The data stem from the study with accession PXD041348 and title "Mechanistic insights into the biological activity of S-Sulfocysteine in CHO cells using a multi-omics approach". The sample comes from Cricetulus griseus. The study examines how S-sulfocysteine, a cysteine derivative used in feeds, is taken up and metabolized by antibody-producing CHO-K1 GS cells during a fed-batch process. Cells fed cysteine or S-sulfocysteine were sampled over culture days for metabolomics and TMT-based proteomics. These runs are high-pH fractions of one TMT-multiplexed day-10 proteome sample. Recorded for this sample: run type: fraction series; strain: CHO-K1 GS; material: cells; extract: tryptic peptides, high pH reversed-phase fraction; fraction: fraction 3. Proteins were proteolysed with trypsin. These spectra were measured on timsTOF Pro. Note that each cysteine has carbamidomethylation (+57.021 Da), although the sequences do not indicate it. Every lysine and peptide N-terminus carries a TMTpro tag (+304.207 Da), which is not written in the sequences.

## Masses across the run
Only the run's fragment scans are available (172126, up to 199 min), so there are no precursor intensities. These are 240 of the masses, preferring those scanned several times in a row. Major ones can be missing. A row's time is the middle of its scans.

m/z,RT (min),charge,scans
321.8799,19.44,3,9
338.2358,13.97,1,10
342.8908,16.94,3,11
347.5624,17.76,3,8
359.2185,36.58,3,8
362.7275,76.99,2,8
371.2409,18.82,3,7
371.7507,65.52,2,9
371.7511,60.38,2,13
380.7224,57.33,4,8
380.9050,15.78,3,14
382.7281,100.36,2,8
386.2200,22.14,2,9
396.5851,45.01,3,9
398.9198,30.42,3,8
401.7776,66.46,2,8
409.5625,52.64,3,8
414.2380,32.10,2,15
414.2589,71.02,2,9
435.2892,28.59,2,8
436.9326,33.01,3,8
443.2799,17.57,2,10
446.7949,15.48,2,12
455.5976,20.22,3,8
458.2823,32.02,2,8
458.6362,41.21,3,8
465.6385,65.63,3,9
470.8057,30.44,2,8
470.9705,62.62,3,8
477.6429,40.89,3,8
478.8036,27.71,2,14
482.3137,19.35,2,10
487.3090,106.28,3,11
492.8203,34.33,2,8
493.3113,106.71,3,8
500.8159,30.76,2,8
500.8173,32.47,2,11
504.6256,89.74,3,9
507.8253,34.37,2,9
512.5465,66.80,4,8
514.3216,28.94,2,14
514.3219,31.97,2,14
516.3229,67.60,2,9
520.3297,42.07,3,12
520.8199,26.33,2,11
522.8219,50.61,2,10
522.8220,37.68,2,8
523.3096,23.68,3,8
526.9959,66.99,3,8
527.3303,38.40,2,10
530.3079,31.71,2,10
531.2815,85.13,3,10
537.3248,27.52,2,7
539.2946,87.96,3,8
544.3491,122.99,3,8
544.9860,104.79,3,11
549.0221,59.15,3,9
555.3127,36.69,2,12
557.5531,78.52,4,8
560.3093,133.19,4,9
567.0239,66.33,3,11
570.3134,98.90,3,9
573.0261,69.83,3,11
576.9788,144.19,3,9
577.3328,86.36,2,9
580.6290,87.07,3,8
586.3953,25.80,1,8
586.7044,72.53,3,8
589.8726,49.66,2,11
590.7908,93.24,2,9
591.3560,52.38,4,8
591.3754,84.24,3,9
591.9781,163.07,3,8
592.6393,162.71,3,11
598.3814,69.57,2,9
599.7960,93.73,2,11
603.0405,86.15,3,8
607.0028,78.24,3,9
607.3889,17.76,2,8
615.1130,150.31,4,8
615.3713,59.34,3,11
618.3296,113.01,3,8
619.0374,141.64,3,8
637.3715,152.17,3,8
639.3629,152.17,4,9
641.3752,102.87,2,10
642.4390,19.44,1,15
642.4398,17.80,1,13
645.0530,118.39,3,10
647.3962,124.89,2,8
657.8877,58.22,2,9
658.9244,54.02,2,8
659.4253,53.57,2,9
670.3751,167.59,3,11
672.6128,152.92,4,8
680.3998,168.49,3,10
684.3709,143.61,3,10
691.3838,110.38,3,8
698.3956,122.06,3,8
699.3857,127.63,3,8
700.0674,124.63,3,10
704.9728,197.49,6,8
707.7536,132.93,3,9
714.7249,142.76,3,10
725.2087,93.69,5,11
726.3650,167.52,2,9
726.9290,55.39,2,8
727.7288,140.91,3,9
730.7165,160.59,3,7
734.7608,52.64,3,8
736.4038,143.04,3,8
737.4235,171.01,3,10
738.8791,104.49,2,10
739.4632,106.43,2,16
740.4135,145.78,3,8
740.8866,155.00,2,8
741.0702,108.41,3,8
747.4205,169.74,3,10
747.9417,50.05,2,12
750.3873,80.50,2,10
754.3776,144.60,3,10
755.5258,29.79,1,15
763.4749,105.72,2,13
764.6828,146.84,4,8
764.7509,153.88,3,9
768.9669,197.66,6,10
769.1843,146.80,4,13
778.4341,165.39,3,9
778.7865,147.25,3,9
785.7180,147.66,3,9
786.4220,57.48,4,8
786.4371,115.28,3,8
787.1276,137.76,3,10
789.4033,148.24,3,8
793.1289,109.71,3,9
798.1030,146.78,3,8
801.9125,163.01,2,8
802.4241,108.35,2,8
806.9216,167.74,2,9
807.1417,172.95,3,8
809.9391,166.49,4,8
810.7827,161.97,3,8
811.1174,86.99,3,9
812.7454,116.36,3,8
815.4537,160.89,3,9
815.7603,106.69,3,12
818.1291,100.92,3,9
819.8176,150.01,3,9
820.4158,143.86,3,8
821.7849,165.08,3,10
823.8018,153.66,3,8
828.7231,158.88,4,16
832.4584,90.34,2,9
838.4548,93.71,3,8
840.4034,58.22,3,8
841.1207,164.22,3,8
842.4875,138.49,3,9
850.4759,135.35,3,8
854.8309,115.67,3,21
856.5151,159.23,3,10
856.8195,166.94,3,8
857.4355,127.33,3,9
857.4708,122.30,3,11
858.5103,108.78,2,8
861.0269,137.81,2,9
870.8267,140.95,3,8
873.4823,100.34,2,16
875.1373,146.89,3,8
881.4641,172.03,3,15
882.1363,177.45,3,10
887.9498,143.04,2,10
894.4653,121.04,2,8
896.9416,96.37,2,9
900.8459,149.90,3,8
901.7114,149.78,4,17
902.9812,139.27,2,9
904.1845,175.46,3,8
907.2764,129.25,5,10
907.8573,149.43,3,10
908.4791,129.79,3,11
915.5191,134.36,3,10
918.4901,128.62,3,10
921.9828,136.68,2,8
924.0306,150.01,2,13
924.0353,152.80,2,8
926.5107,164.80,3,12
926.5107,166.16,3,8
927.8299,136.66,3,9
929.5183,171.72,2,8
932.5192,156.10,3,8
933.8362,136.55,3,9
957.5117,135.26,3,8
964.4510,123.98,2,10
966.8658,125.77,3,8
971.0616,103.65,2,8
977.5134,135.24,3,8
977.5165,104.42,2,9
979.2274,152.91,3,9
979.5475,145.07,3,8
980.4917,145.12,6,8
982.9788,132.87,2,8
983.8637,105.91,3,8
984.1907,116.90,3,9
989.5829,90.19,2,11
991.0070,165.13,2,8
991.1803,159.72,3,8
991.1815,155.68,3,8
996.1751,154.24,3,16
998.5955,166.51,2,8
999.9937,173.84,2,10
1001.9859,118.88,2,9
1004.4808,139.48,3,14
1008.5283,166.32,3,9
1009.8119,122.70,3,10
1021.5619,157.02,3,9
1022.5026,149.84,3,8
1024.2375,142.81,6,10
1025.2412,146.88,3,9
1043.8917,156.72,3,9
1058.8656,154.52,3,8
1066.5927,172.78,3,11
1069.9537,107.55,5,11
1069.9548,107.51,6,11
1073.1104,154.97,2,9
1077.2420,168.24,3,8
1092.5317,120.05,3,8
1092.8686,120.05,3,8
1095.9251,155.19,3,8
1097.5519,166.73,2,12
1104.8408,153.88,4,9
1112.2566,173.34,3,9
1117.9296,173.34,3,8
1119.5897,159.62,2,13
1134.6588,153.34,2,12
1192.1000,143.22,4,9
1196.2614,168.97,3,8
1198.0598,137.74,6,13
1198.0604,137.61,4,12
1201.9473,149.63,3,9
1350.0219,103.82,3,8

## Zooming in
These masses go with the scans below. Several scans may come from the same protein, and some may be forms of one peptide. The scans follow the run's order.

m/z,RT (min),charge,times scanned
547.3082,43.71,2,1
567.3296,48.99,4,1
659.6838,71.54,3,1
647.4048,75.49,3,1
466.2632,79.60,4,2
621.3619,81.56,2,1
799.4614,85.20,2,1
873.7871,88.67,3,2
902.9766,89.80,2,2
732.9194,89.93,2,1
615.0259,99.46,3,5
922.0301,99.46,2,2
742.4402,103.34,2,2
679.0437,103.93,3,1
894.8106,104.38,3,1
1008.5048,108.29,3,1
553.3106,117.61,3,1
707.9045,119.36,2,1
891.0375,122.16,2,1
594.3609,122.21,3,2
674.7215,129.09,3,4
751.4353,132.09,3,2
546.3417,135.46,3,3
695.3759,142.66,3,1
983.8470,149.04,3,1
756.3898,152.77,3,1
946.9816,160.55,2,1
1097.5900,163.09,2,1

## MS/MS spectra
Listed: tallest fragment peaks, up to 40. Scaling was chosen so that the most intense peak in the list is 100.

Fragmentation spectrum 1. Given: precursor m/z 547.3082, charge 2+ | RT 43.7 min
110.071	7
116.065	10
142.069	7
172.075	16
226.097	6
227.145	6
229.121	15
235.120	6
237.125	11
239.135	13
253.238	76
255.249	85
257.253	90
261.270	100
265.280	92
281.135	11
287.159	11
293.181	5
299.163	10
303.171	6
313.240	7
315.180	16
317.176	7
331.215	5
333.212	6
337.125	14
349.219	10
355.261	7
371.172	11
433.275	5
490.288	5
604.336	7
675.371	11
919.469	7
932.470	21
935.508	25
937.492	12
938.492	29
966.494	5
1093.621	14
Matches:
1. QGNAIMR	fairly confident, 90%
Protein: Nuclear pore complex protein (Nup107, G3GY25)
What each peak is:
b1: 433.275
b2: 490.288
b3: 604.336
b4: 675.371

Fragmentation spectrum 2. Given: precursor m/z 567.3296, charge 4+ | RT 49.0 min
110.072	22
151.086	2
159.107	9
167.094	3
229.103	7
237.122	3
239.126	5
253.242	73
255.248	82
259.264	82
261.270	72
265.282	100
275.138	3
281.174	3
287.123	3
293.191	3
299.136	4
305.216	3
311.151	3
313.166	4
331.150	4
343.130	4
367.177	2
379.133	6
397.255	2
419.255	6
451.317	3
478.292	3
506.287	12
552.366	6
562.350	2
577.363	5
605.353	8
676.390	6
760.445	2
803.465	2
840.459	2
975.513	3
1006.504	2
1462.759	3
Matches:
1. NSVAPEKENHTK	fairly confident, 90%
Protein: heme oxygenase (biliverdin-producing) (H671_7g18653, A0A061HW86)
What each peak is:
y1: 451.317
y2: 552.366
y4: 803.465
b1: 419.255
b2: 506.287
b3: 605.353
b4: 676.390
a2: 478.292
a3: 577.363
imm H: 110.072

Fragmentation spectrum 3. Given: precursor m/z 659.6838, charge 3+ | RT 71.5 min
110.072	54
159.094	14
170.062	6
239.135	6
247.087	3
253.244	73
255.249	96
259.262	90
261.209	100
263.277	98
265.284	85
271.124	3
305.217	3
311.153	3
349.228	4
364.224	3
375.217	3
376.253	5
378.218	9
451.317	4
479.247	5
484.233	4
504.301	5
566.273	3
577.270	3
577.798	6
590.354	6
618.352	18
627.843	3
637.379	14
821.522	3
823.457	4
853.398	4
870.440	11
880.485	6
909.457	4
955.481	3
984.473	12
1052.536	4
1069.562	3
Matches:
1. AQNHDNLGWGEK	confident, 99%
Protein: Iron-sulfur clusters transporter ABCB7, mitochondrial (Abcb7, A0A8C2MFD7)
What each peak is:
y1: 451.317
y3: 637.379
y4: 823.457
y5: 880.485
b1: 376.253
b2: 504.301
b3: 618.352
b5: 870.440
b6: 984.473
b8^2: 577.798
b5-17: 853.398
b6-17^2: 484.233
a3: 590.354
imm H: 110.072
imm W: 159.094

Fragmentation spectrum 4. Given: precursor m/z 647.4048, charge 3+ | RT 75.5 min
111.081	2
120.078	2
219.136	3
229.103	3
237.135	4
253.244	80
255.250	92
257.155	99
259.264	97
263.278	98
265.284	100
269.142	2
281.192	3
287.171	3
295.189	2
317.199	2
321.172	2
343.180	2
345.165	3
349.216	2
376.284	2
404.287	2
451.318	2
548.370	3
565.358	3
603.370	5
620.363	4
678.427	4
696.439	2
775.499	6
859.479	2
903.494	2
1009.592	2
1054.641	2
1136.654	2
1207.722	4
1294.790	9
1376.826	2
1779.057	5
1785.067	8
Matches:
1. VAEKEPINK	tentative, 50%
2. none of these	tentative, 50%
Protein: Active breakpoint cluster region-related protein (Abr, A0A9J7GF21), if the peptide is right
What each peak is:
y1: 451.318
y2: 565.358
y4: 775.499
b1: 404.287
a1: 376.284

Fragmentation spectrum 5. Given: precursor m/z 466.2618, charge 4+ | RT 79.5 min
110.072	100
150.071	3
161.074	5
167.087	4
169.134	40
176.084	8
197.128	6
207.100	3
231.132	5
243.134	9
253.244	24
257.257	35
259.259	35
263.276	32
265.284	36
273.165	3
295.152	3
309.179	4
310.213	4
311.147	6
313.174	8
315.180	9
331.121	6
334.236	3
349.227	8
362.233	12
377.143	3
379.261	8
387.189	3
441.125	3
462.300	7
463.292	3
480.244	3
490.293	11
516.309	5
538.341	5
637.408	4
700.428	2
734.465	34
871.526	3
Matches:
1. GQMGALEHPVLIHR	fairly confident, 90%
Protein: Threonine--tRNA ligase, mitochondrial (H671_1g2052, A0A061IL86)
What each peak is:
y4: 538.341
y5: 637.408
y6: 734.465
y7: 871.526
b1: 362.233
b2: 490.293
y2-17: 295.152
a1: 334.236
a2: 462.300
internal-PVL: 310.213
imm H: 110.072

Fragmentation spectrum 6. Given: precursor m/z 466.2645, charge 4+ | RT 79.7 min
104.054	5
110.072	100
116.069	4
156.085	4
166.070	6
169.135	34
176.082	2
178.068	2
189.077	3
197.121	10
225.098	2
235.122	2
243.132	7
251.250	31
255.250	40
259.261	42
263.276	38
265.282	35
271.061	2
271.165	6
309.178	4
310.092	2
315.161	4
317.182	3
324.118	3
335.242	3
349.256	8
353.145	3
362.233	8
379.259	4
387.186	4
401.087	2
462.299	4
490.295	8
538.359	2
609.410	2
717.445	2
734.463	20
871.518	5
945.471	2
The same precursor as scan 5 and at about the same time. Recurring here: that scan's b1, b2, y6 and y7.
Matches:
1. GQMGALEHPVLIHR	fairly confident, 90%
Protein: Threonine--tRNA ligase, mitochondrial (H671_1g2052, A0A061IL86)
What each peak is:
y6: 734.463
y7: 871.518
b1: 362.233
b2: 490.295
y6-17: 717.445
a2: 462.299
imm M: 104.054
imm H: 110.072

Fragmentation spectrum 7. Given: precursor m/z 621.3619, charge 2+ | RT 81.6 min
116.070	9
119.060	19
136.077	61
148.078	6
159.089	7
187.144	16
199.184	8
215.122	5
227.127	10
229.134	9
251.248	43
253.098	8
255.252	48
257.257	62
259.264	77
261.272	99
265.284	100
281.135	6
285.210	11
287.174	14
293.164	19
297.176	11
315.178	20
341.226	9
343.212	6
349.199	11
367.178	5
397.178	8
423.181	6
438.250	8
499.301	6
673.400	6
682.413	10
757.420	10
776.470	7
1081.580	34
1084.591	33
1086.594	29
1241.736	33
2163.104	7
Matches:
1. TYLISGQR	tentative, 40%
2. none of these	tentative, 60%
Protein: Adenylate cyclase type 9 (Adcy9, A0A9J7GD34), if the peptide is right
What each peak is:
y6: 673.400
b3: 682.413
imm Y: 136.077

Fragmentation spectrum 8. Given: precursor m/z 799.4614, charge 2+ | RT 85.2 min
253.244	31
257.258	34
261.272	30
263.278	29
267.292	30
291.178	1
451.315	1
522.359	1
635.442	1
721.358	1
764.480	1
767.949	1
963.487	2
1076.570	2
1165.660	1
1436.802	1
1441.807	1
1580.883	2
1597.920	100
Matches:
1. QQCLELAK	fairly confident, 90%
Protein: Nuclear pore complex protein (Nup107, G3GY25)
What each peak is:
y1: 451.315
y2: 522.359
y3: 635.442
y4: 764.480
y7: 1165.660
b3: 721.358
b5: 963.487
b6: 1076.570
prec: 1597.920

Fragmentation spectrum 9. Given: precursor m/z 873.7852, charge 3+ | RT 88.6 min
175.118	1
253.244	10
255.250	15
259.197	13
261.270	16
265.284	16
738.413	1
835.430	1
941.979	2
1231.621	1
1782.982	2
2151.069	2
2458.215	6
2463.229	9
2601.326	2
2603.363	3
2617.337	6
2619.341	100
Matches:
1. YAAQPDKGTLEGSNCPFR	tentative, 60%
2. none of these	tentative, 40%
Protein: heme oxygenase (biliverdin-producing) (H671_7g18653, A0A061HW86), if the peptide is right
What each peak is:
y1: 175.118
y12^2: 835.430
b4: 738.413
b11: 1782.982
prec: 2619.341

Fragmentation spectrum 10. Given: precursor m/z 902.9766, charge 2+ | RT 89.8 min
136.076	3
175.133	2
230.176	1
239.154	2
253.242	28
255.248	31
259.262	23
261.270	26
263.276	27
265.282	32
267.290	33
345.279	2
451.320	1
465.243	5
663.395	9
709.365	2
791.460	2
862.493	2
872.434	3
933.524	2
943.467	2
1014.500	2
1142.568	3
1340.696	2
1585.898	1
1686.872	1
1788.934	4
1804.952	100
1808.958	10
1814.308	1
Matches:
1. CPFYAAQPDK	fairly confident, 90%
Protein: heme oxygenase (biliverdin-producing) (H671_7g18653, A0A061HW86)
What each peak is:
y1: 451.320
y3: 663.395
y4: 791.460
y5: 862.493
y6: 933.524
y9: 1340.696
b1: 465.243
b3: 709.365
b4: 872.434
b5: 943.467
b6: 1014.500
b7: 1142.568
prec: 1804.952
imm Y: 136.076

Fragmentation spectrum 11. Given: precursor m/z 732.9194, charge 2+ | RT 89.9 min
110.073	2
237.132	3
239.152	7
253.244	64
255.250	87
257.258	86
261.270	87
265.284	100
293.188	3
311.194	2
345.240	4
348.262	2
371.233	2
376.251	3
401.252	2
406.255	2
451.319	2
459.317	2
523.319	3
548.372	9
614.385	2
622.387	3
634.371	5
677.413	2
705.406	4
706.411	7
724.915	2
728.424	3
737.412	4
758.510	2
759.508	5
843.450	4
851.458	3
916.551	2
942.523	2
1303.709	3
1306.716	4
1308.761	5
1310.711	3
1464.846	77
Matches:
1. AFVDNYK	fairly confident, 90%
Protein: Active breakpoint cluster region-related protein (Abr, A0A9J7GF21)
What each peak is:
y1: 451.319
y2: 614.385
y3: 728.424
y4: 843.450
y5: 942.523
b1: 376.251
b2: 523.319
b3: 622.387
b4: 737.412
b5: 851.458

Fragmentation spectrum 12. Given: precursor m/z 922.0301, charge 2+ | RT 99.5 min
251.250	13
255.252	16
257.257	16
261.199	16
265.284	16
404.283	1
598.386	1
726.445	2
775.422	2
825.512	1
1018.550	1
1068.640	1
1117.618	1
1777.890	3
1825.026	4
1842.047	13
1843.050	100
Matches:
1. VAGQDGSVVQFK	fairly confident, 90%
Protein: Small ubiquitin-related modifier 2 (SUMO2, Q6LDZ8)
What each peak is:
y2: 598.386
y3: 726.445
y4: 825.512
y7: 1068.640
b1: 404.283
b5: 775.422
b8: 1018.550
b9: 1117.618
prec: 1843.050

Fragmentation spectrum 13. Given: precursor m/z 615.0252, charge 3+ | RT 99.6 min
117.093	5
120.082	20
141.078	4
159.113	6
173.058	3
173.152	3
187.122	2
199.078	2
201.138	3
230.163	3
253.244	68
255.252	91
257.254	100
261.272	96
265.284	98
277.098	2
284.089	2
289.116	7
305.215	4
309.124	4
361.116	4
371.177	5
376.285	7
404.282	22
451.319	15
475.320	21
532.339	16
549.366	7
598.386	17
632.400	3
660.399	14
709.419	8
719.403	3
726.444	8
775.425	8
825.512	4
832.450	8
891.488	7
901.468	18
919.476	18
The same neutral mass as scan 12, at another charge and at about the same time. Shared peaks include scan 12's b1, b5, y2, y3 and y4.
Matches:
1. VAGQDGSVVQFK	confident, 99%
Protein: Small ubiquitin-related modifier 2 (SUMO2, Q6LDZ8)
What each peak is:
y1: 451.319
y2: 598.386
y3: 726.444
y4: 825.512
b1: 404.282
b2: 475.320
b3: 532.339
b4: 660.399
b5: 775.425
b6: 832.450
b7: 919.476
y3-17: 709.419
b7-18: 901.468
a1: 376.285
a4: 632.400
a7: 891.488
imm F: 120.082
intact tag: 305.215

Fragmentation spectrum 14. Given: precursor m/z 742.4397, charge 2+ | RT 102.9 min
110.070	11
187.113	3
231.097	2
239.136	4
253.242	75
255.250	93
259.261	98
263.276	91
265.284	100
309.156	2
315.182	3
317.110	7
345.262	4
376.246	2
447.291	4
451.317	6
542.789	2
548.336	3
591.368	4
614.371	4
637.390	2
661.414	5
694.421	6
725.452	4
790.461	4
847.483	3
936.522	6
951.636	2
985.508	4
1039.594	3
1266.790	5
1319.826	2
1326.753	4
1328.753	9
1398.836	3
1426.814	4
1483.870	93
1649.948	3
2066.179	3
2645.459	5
Matches:
1. AATLEGWK	fairly confident, 90%
Protein: Nuclear pore complex protein (Nup107, G3GY25)
What each peak is:
y1: 451.317
y2: 637.390
y3: 694.421
b1: 376.246
b2: 447.291
b3: 548.336
b4: 661.414
b5: 790.461
b6: 847.483
prec: 1483.870

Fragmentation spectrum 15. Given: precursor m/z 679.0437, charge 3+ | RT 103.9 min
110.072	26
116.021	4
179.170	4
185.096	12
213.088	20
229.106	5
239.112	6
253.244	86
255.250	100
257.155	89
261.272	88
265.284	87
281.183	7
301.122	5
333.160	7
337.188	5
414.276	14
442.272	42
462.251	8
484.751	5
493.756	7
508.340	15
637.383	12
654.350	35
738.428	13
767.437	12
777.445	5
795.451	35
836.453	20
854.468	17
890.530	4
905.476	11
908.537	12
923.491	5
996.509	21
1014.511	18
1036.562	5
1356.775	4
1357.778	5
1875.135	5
Matches:
1. HPDISCILGTEGK	confident, 99%
Protein: Nuclear pore complex protein (Nup107, G3GY25)
What each peak is:
y2: 508.340
y3: 637.383
y4: 738.428
y5: 795.451
y6: 908.537
b1: 442.272
b3: 654.350
b4: 767.437
b5: 854.468
y5-18: 777.445
y6-18: 890.530
b5-18: 836.453
a1: 414.276
imm H: 110.072

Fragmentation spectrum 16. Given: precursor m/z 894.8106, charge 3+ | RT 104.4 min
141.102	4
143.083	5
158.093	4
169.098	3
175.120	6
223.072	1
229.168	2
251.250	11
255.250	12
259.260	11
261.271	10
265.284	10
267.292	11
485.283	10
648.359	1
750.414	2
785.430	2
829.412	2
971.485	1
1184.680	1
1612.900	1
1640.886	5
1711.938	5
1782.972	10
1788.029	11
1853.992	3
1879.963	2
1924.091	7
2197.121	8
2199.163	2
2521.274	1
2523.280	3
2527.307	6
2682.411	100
Matches:
1. TALPDRPETAAAAAAAAAASDPAAAR	fairly confident, 90%
Protein: N-alpha-acetyltransferase 30 (A0A8C2LNY8)
What each peak is:
y1: 175.120
y5: 485.283
y9: 829.412
y11: 971.485
b8: 1184.680
b13^2: 785.430
b14: 1640.886
b15: 1711.938
b16: 1782.972
b17: 1853.992
y1-17: 158.093
a14: 1612.900
prec: 2682.411

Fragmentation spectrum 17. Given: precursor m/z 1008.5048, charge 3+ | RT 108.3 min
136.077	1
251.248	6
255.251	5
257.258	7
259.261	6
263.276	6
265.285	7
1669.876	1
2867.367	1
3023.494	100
Matches:
1. CPFYAAQPDKGTLEGSNCPFR	tentative, 60%
2. none of these	tentative, 40%
Protein: heme oxygenase (biliverdin-producing) (H671_7g18653, A0A061HW86), if the peptide is right
What each peak is:
y12: 1669.876
prec: 3023.494
imm Y: 136.077

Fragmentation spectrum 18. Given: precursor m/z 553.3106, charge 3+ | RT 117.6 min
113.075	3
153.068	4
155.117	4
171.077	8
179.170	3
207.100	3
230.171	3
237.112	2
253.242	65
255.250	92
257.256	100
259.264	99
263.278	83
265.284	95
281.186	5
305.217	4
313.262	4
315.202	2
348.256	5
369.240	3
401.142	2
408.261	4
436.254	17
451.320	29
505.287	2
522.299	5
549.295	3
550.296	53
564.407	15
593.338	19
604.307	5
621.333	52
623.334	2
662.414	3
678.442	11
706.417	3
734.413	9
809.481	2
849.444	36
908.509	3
Matches:
1. MNALDMNLK	confident, 99%
Protein: heme oxygenase (biliverdin-producing) (H671_7g18653, A0A061HW86)
What each peak is:
y1: 451.320
y2: 564.407
y3: 678.442
y4: 809.481
b1: 436.254
b2: 550.296
b3: 621.333
b4: 734.413
b5: 849.444
b3-17: 604.307
a1: 408.261
a2: 522.299
a3: 593.338
a4: 706.417

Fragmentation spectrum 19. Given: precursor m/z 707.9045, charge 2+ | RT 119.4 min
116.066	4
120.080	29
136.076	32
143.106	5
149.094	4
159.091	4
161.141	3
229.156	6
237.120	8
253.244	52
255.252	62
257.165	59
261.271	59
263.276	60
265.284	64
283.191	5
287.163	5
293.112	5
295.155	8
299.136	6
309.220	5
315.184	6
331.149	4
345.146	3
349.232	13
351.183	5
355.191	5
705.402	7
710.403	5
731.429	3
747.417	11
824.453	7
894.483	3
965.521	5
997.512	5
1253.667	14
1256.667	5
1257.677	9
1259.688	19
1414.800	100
Matches:
1. LYENLGFVR	fairly confident, 90%
Protein: N-alpha-acetyltransferase 30 (A0A8C2LNY8)
What each peak is:
y6: 705.402
y8: 997.512
b3: 710.403
b4: 824.453
y2-17: 257.165
prec: 1414.800
imm F: 120.080
imm Y: 136.076

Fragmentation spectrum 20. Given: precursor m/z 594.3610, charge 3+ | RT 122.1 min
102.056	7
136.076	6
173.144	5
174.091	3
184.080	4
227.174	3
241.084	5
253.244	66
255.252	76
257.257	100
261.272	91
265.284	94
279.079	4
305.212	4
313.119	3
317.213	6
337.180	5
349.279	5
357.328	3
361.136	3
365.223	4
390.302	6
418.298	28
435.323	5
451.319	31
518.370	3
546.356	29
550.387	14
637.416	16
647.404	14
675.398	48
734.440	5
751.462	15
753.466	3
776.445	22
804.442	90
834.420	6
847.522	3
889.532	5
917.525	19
Matches:
1. LQEEIINSVK	confident, 99%
Protein: Iron-sulfur clusters transporter ABCB7, mitochondrial (Abcb7, A0A8C2MFD7)
What each peak is:
y1: 451.319
y2: 550.387
y3: 637.416
y4: 751.462
b1: 418.298
b2: 546.356
b3: 675.398
b4: 804.442
b5: 917.525
y4-17: 734.440
y5-17: 847.522
a1: 390.302
a3: 647.404
a4: 776.445
a5: 889.532
imm E: 102.056
intact tag: 305.212

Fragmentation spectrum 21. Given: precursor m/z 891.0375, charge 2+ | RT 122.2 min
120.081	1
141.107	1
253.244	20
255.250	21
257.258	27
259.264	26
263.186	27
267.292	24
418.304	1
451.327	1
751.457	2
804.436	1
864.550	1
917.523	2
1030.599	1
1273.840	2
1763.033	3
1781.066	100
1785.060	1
The same neutral mass as scan 20, at another charge and at about the same time. The peaks in common include that scan's b1, b4, b5, y1 and y4.
Matches:
1. LQEEIINSVK	fairly confident, 90%
Protein: Iron-sulfur clusters transporter ABCB7, mitochondrial (Abcb7, A0A8C2MFD7)
What each peak is:
y1: 451.327
y4: 751.457
y5: 864.550
b1: 418.304
b4: 804.436
b5: 917.523
b6: 1030.599
prec: 1781.066

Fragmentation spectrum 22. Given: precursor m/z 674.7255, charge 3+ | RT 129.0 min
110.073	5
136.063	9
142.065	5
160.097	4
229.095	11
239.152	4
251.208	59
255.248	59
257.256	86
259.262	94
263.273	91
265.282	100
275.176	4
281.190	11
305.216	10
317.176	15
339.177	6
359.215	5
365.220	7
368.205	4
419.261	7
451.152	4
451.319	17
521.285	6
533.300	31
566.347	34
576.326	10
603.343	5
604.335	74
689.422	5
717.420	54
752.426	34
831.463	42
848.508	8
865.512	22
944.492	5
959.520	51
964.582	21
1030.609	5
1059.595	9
Matches:
1. NNALNQVVLWDK	confident, 99%
Protein: Signal peptidase complex subunit 3 (Spcs3, A0A8C2M9I5)
What each peak is:
y1: 451.319
y2: 566.347
y3: 752.426
y4: 865.512
y5: 964.582
b1: 419.261
b2: 533.300
b3: 604.335
b4: 717.420
b5: 831.463
b6: 959.520
y3-17^2: 368.205
a4: 689.422
intact tag: 305.216

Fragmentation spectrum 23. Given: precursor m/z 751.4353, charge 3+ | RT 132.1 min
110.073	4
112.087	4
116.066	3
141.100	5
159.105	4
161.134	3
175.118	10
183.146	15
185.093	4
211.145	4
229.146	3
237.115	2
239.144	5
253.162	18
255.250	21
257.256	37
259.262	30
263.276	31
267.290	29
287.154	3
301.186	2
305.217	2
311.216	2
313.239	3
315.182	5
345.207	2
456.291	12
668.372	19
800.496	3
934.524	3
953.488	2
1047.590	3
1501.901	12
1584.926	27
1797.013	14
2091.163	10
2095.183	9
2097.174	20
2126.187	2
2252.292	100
Matches:
1. IGSVRPLVTELDPDAPIR	tentative, 60%
2. none of these	tentative, 40%
Protein: Nuclear pore complex protein (Nup107, G3GY25), if the peptide is right
What each peak is:
y1: 175.118
y4: 456.291
y6: 668.372
b12: 1584.926
b14: 1797.013
b15^2: 934.524
b5-17: 800.496
prec: 2252.292
imm R-17: 112.087

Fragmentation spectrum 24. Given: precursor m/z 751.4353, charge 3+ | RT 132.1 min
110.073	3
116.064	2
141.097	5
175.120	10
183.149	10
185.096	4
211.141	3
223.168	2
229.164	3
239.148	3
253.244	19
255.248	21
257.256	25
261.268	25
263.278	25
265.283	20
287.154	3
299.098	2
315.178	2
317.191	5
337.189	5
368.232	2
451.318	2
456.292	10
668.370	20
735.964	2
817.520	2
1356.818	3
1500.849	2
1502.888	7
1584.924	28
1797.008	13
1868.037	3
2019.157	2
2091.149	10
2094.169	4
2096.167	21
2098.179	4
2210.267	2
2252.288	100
Matches:
1. IGSVRPLVTELDPDAPIR	fairly confident, 85%
2. none of these	doubtful, 15%
Protein: Nuclear pore complex protein (Nup107, G3GY25)
What each peak is:
y1: 175.120
y4: 456.292
y6: 668.370
b5: 817.520
b10: 1356.818
b12: 1584.924
b14: 1797.008
b15: 1868.037
y3-17: 368.232
prec: 2252.288

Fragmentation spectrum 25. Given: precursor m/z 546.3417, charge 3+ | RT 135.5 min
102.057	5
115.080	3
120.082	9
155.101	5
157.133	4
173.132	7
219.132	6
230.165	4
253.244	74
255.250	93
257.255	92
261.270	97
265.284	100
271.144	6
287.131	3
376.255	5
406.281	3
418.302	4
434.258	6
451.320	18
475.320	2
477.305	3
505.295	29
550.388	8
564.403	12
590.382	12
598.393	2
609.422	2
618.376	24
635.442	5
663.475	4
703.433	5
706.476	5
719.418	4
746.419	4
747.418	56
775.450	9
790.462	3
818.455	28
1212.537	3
Matches:
1. AEIEALAALK	confident, 99%
Protein: Kinesin-like protein KIF1C (I79_002804, G3GYD0)
What each peak is:
y1: 451.320
y2: 564.403
y3: 635.442
y4: 706.476
b1: 376.255
b2: 505.295
b3: 618.376
b4: 747.418
b5: 818.455
a2: 477.305
a3: 590.382
a5: 790.462

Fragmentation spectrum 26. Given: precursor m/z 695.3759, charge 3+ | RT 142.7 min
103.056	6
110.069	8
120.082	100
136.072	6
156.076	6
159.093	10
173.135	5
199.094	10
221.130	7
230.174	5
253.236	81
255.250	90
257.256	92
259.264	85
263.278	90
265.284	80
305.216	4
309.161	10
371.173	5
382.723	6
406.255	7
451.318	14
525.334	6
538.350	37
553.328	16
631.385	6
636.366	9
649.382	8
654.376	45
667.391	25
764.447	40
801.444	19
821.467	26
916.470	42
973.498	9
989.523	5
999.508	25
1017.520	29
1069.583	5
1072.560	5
Matches:
1. TFTFDTVFGPESK	confident, 99%
Protein: Kinesin-like protein (Kif3a, A0A9J7JVY8)
What each peak is:
y1: 451.318
y2: 538.350
y3: 667.391
y4: 764.447
y4^2: 382.723
y5: 821.467
b2: 553.328
b3: 654.376
b4: 801.444
b5: 916.470
b6: 1017.520
y3-18: 649.382
b3-18: 636.366
b6-18: 999.508
a2: 525.334
a6: 989.523
imm F: 120.082
intact tag: 305.216

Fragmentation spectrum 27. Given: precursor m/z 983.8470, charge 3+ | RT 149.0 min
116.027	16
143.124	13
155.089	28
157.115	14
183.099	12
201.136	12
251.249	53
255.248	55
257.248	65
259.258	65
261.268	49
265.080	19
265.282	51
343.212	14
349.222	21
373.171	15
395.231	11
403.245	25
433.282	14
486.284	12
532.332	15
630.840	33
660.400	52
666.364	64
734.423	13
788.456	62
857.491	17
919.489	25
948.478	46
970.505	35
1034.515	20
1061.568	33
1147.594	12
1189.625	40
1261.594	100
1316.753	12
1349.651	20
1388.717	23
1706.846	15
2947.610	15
Matches:
1. QVQQCLQAAGLVSDLDADSGLTLSR	fairly confident, 90%
Protein: Threonine--tRNA ligase, mitochondrial (H671_1g2052, A0A061IL86)
What each peak is:
y9: 919.489
y10: 1034.515
y11: 1147.594
y13: 1349.651
b2: 532.332
b3: 660.400
b4: 788.456
b5: 948.478
b6: 1061.568
b7: 1189.625
b10: 1388.717
internal-DSGL: 373.171

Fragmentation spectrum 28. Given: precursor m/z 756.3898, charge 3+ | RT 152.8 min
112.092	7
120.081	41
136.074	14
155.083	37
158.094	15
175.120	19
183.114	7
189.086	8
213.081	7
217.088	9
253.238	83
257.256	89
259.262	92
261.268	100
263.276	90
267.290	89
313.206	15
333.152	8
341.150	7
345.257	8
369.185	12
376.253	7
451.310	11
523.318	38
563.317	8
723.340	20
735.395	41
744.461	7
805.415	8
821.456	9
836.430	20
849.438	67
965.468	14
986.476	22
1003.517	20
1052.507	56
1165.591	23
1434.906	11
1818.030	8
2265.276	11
Matches:
1. AFPDNPGVLSELCSTLSR	confident, 99%
Protein: Mitochondrial coenzyme A transporter SLC25A42 (H671_1g1158, A0A061IRF0)
What each peak is:
y1: 175.120
y5: 563.317
y6: 723.340
y7: 836.430
y8: 965.468
y9: 1052.507
y10: 1165.591
b1: 376.253
b2: 523.318
b4: 735.395
b5: 849.438
b7: 1003.517
y1-17: 158.094
b7-17: 986.476
imm F: 120.081

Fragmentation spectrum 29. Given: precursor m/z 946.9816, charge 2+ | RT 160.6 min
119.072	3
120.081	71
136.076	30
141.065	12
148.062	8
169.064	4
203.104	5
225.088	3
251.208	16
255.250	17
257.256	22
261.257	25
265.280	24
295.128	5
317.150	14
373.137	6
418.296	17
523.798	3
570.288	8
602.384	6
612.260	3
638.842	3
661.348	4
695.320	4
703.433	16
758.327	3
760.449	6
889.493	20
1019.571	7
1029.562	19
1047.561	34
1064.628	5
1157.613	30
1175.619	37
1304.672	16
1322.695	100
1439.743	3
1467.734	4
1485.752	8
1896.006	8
Matches:
1. LPSTGEGTQFYLFE	confident, 99%
Protein: heme oxygenase (biliverdin-producing) (H671_7g18653, A0A061HW86)
What each peak is:
y1: 148.062
y2: 295.128
b1: 418.296
b3: 602.384
b4: 703.433
b5: 760.449
b6: 889.493
b8: 1047.561
b9: 1175.619
b10: 1322.695
b11: 1485.752
b8-18: 1029.562
b9-18: 1157.613
b10-18: 1304.672
b11-18: 1467.734
a8: 1019.571
imm F: 120.081
imm Y: 136.076

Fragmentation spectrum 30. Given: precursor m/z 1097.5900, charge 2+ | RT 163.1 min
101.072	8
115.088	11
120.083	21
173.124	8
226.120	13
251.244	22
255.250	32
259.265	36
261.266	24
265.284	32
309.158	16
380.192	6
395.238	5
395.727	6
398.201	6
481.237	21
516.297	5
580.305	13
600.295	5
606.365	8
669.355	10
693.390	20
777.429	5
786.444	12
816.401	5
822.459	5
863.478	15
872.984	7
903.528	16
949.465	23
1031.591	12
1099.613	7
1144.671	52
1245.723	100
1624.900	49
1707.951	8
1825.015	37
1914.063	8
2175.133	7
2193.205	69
Matches:
1. VMASPLQITPQTATVAFD	fairly confident, 90%
Protein: Iron-sulfur clusters transporter ABCB7, mitochondrial (Abcb7, A0A8C2MFD7)
What each peak is:
y9: 949.465
b3: 606.365
b4: 693.390
b6: 903.528
b7: 1031.591
b8: 1144.671
b9: 1245.723
b16: 1914.063
b13-18: 1624.900
b15-18: 1825.015
internal-PQ: 226.120
internal-PQTA: 398.201
imm Q: 101.072
imm F: 120.083

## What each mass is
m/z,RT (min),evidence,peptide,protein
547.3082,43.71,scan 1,QGNAIMR,Nup107
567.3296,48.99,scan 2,NSVAPEKENHTK,heme oxygenase (biliverdin-producing) (A0A061HW86)
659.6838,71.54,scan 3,AQNHDNLGWGEK,Abcb7
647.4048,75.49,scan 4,VAEKEPINK (uncertain),"Abr, if the peptide is right"
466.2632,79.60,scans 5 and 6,GQMGALEHPVLIHR,"Threonine--tRNA ligase, mitochondrial (A0A061IL86)"
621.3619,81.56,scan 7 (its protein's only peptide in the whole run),TYLISGQR (only a guess),"Adcy9, if the peptide is right (rests on one peptide)"
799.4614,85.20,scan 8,QQCLELAK,Nup107
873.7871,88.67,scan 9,YAAQPDKGTLEGSNCPFR (uncertain),"heme oxygenase (biliverdin-producing) (A0A061HW86), if the peptide is right"
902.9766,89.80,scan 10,CPFYAAQPDK,heme oxygenase (biliverdin-producing) (A0A061HW86)
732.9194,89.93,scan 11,AFVDNYK,Abr
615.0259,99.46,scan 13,VAGQDGSVVQFK,SUMO2
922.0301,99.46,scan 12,VAGQDGSVVQFK,SUMO2
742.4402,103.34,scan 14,AATLEGWK,Nup107
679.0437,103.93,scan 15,HPDISCILGTEGK,Nup107
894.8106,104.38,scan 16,TALPDRPETAAAAAAAAAASDPAAAR,N-alpha-acetyltransferase 30 (A0A8C2LNY8)
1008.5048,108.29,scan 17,CPFYAAQPDKGTLEGSNCPFR (uncertain),"heme oxygenase (biliverdin-producing) (A0A061HW86), if the peptide is right"
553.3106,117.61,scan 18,MNALDMNLK,heme oxygenase (biliverdin-producing) (A0A061HW86)
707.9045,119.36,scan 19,LYENLGFVR,N-alpha-acetyltransferase 30 (A0A8C2LNY8)
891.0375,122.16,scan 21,LQEEIINSVK,Abcb7
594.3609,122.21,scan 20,LQEEIINSVK,Abcb7
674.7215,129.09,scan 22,NNALNQVVLWDK,Spcs3
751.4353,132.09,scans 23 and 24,IGSVRPLVTELDPDAPIR,Nup107
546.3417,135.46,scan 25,AEIEALAALK,Kinesin-like protein KIF1C (G3GYD0)
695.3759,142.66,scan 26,TFTFDTVFGPESK,Kif3a
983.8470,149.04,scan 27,QVQQCLQAAGLVSDLDADSGLTLSR,"Threonine--tRNA ligase, mitochondrial (A0A061IL86)"
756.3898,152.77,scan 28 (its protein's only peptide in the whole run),AFPDNPGVLSELCSTLSR,Mitochondrial coenzyme A transporter SLC25A42 (A0A061IRF0) (rests on one peptide)
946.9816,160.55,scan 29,LPSTGEGTQFYLFE,heme oxygenase (biliverdin-producing) (A0A061HW86)
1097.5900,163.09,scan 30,VMASPLQITPQTATVAFD,Abcb7

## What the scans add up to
- Scans 1, 8, 14, 15 and 24: 5 peptides of Nuclear pore complex protein (Nup107, G3GY25). These scans cover residues 79-91, 319-336, 381-388, 625-632 and 697-703 of its 931 residues. Scan 23 may belong here too.
- Scans 2, 10, 18 and 29: 4 peptides of heme oxygenase (biliverdin-producing) (H671_7g18653, A0A061HW86). These scans cover residues 50-61, 209-222, 238-246 and 297-306 of its 348 residues. Scans 9 and 17 may belong here too.
- Scans 3, 20, 21 and 30: 3 peptides of Iron-sulfur clusters transporter ABCB7, mitochondrial (Abcb7, A0A8C2MFD7). These scans cover residues 458-475, 712-723 and 736-745 of its 752 residues.
- Scans 5, 6 and 27: 2 peptides of Threonine--tRNA ligase, mitochondrial (H671_1g2052, A0A061IL86). These scans cover residues 606-619 and 664-688 of its 751 residues.
- Scans 16 and 19: 2 peptides of N-alpha-acetyltransferase 30 (A0A8C2LNY8). These scans cover residues 159-184 and 349-357 of its 379 residues.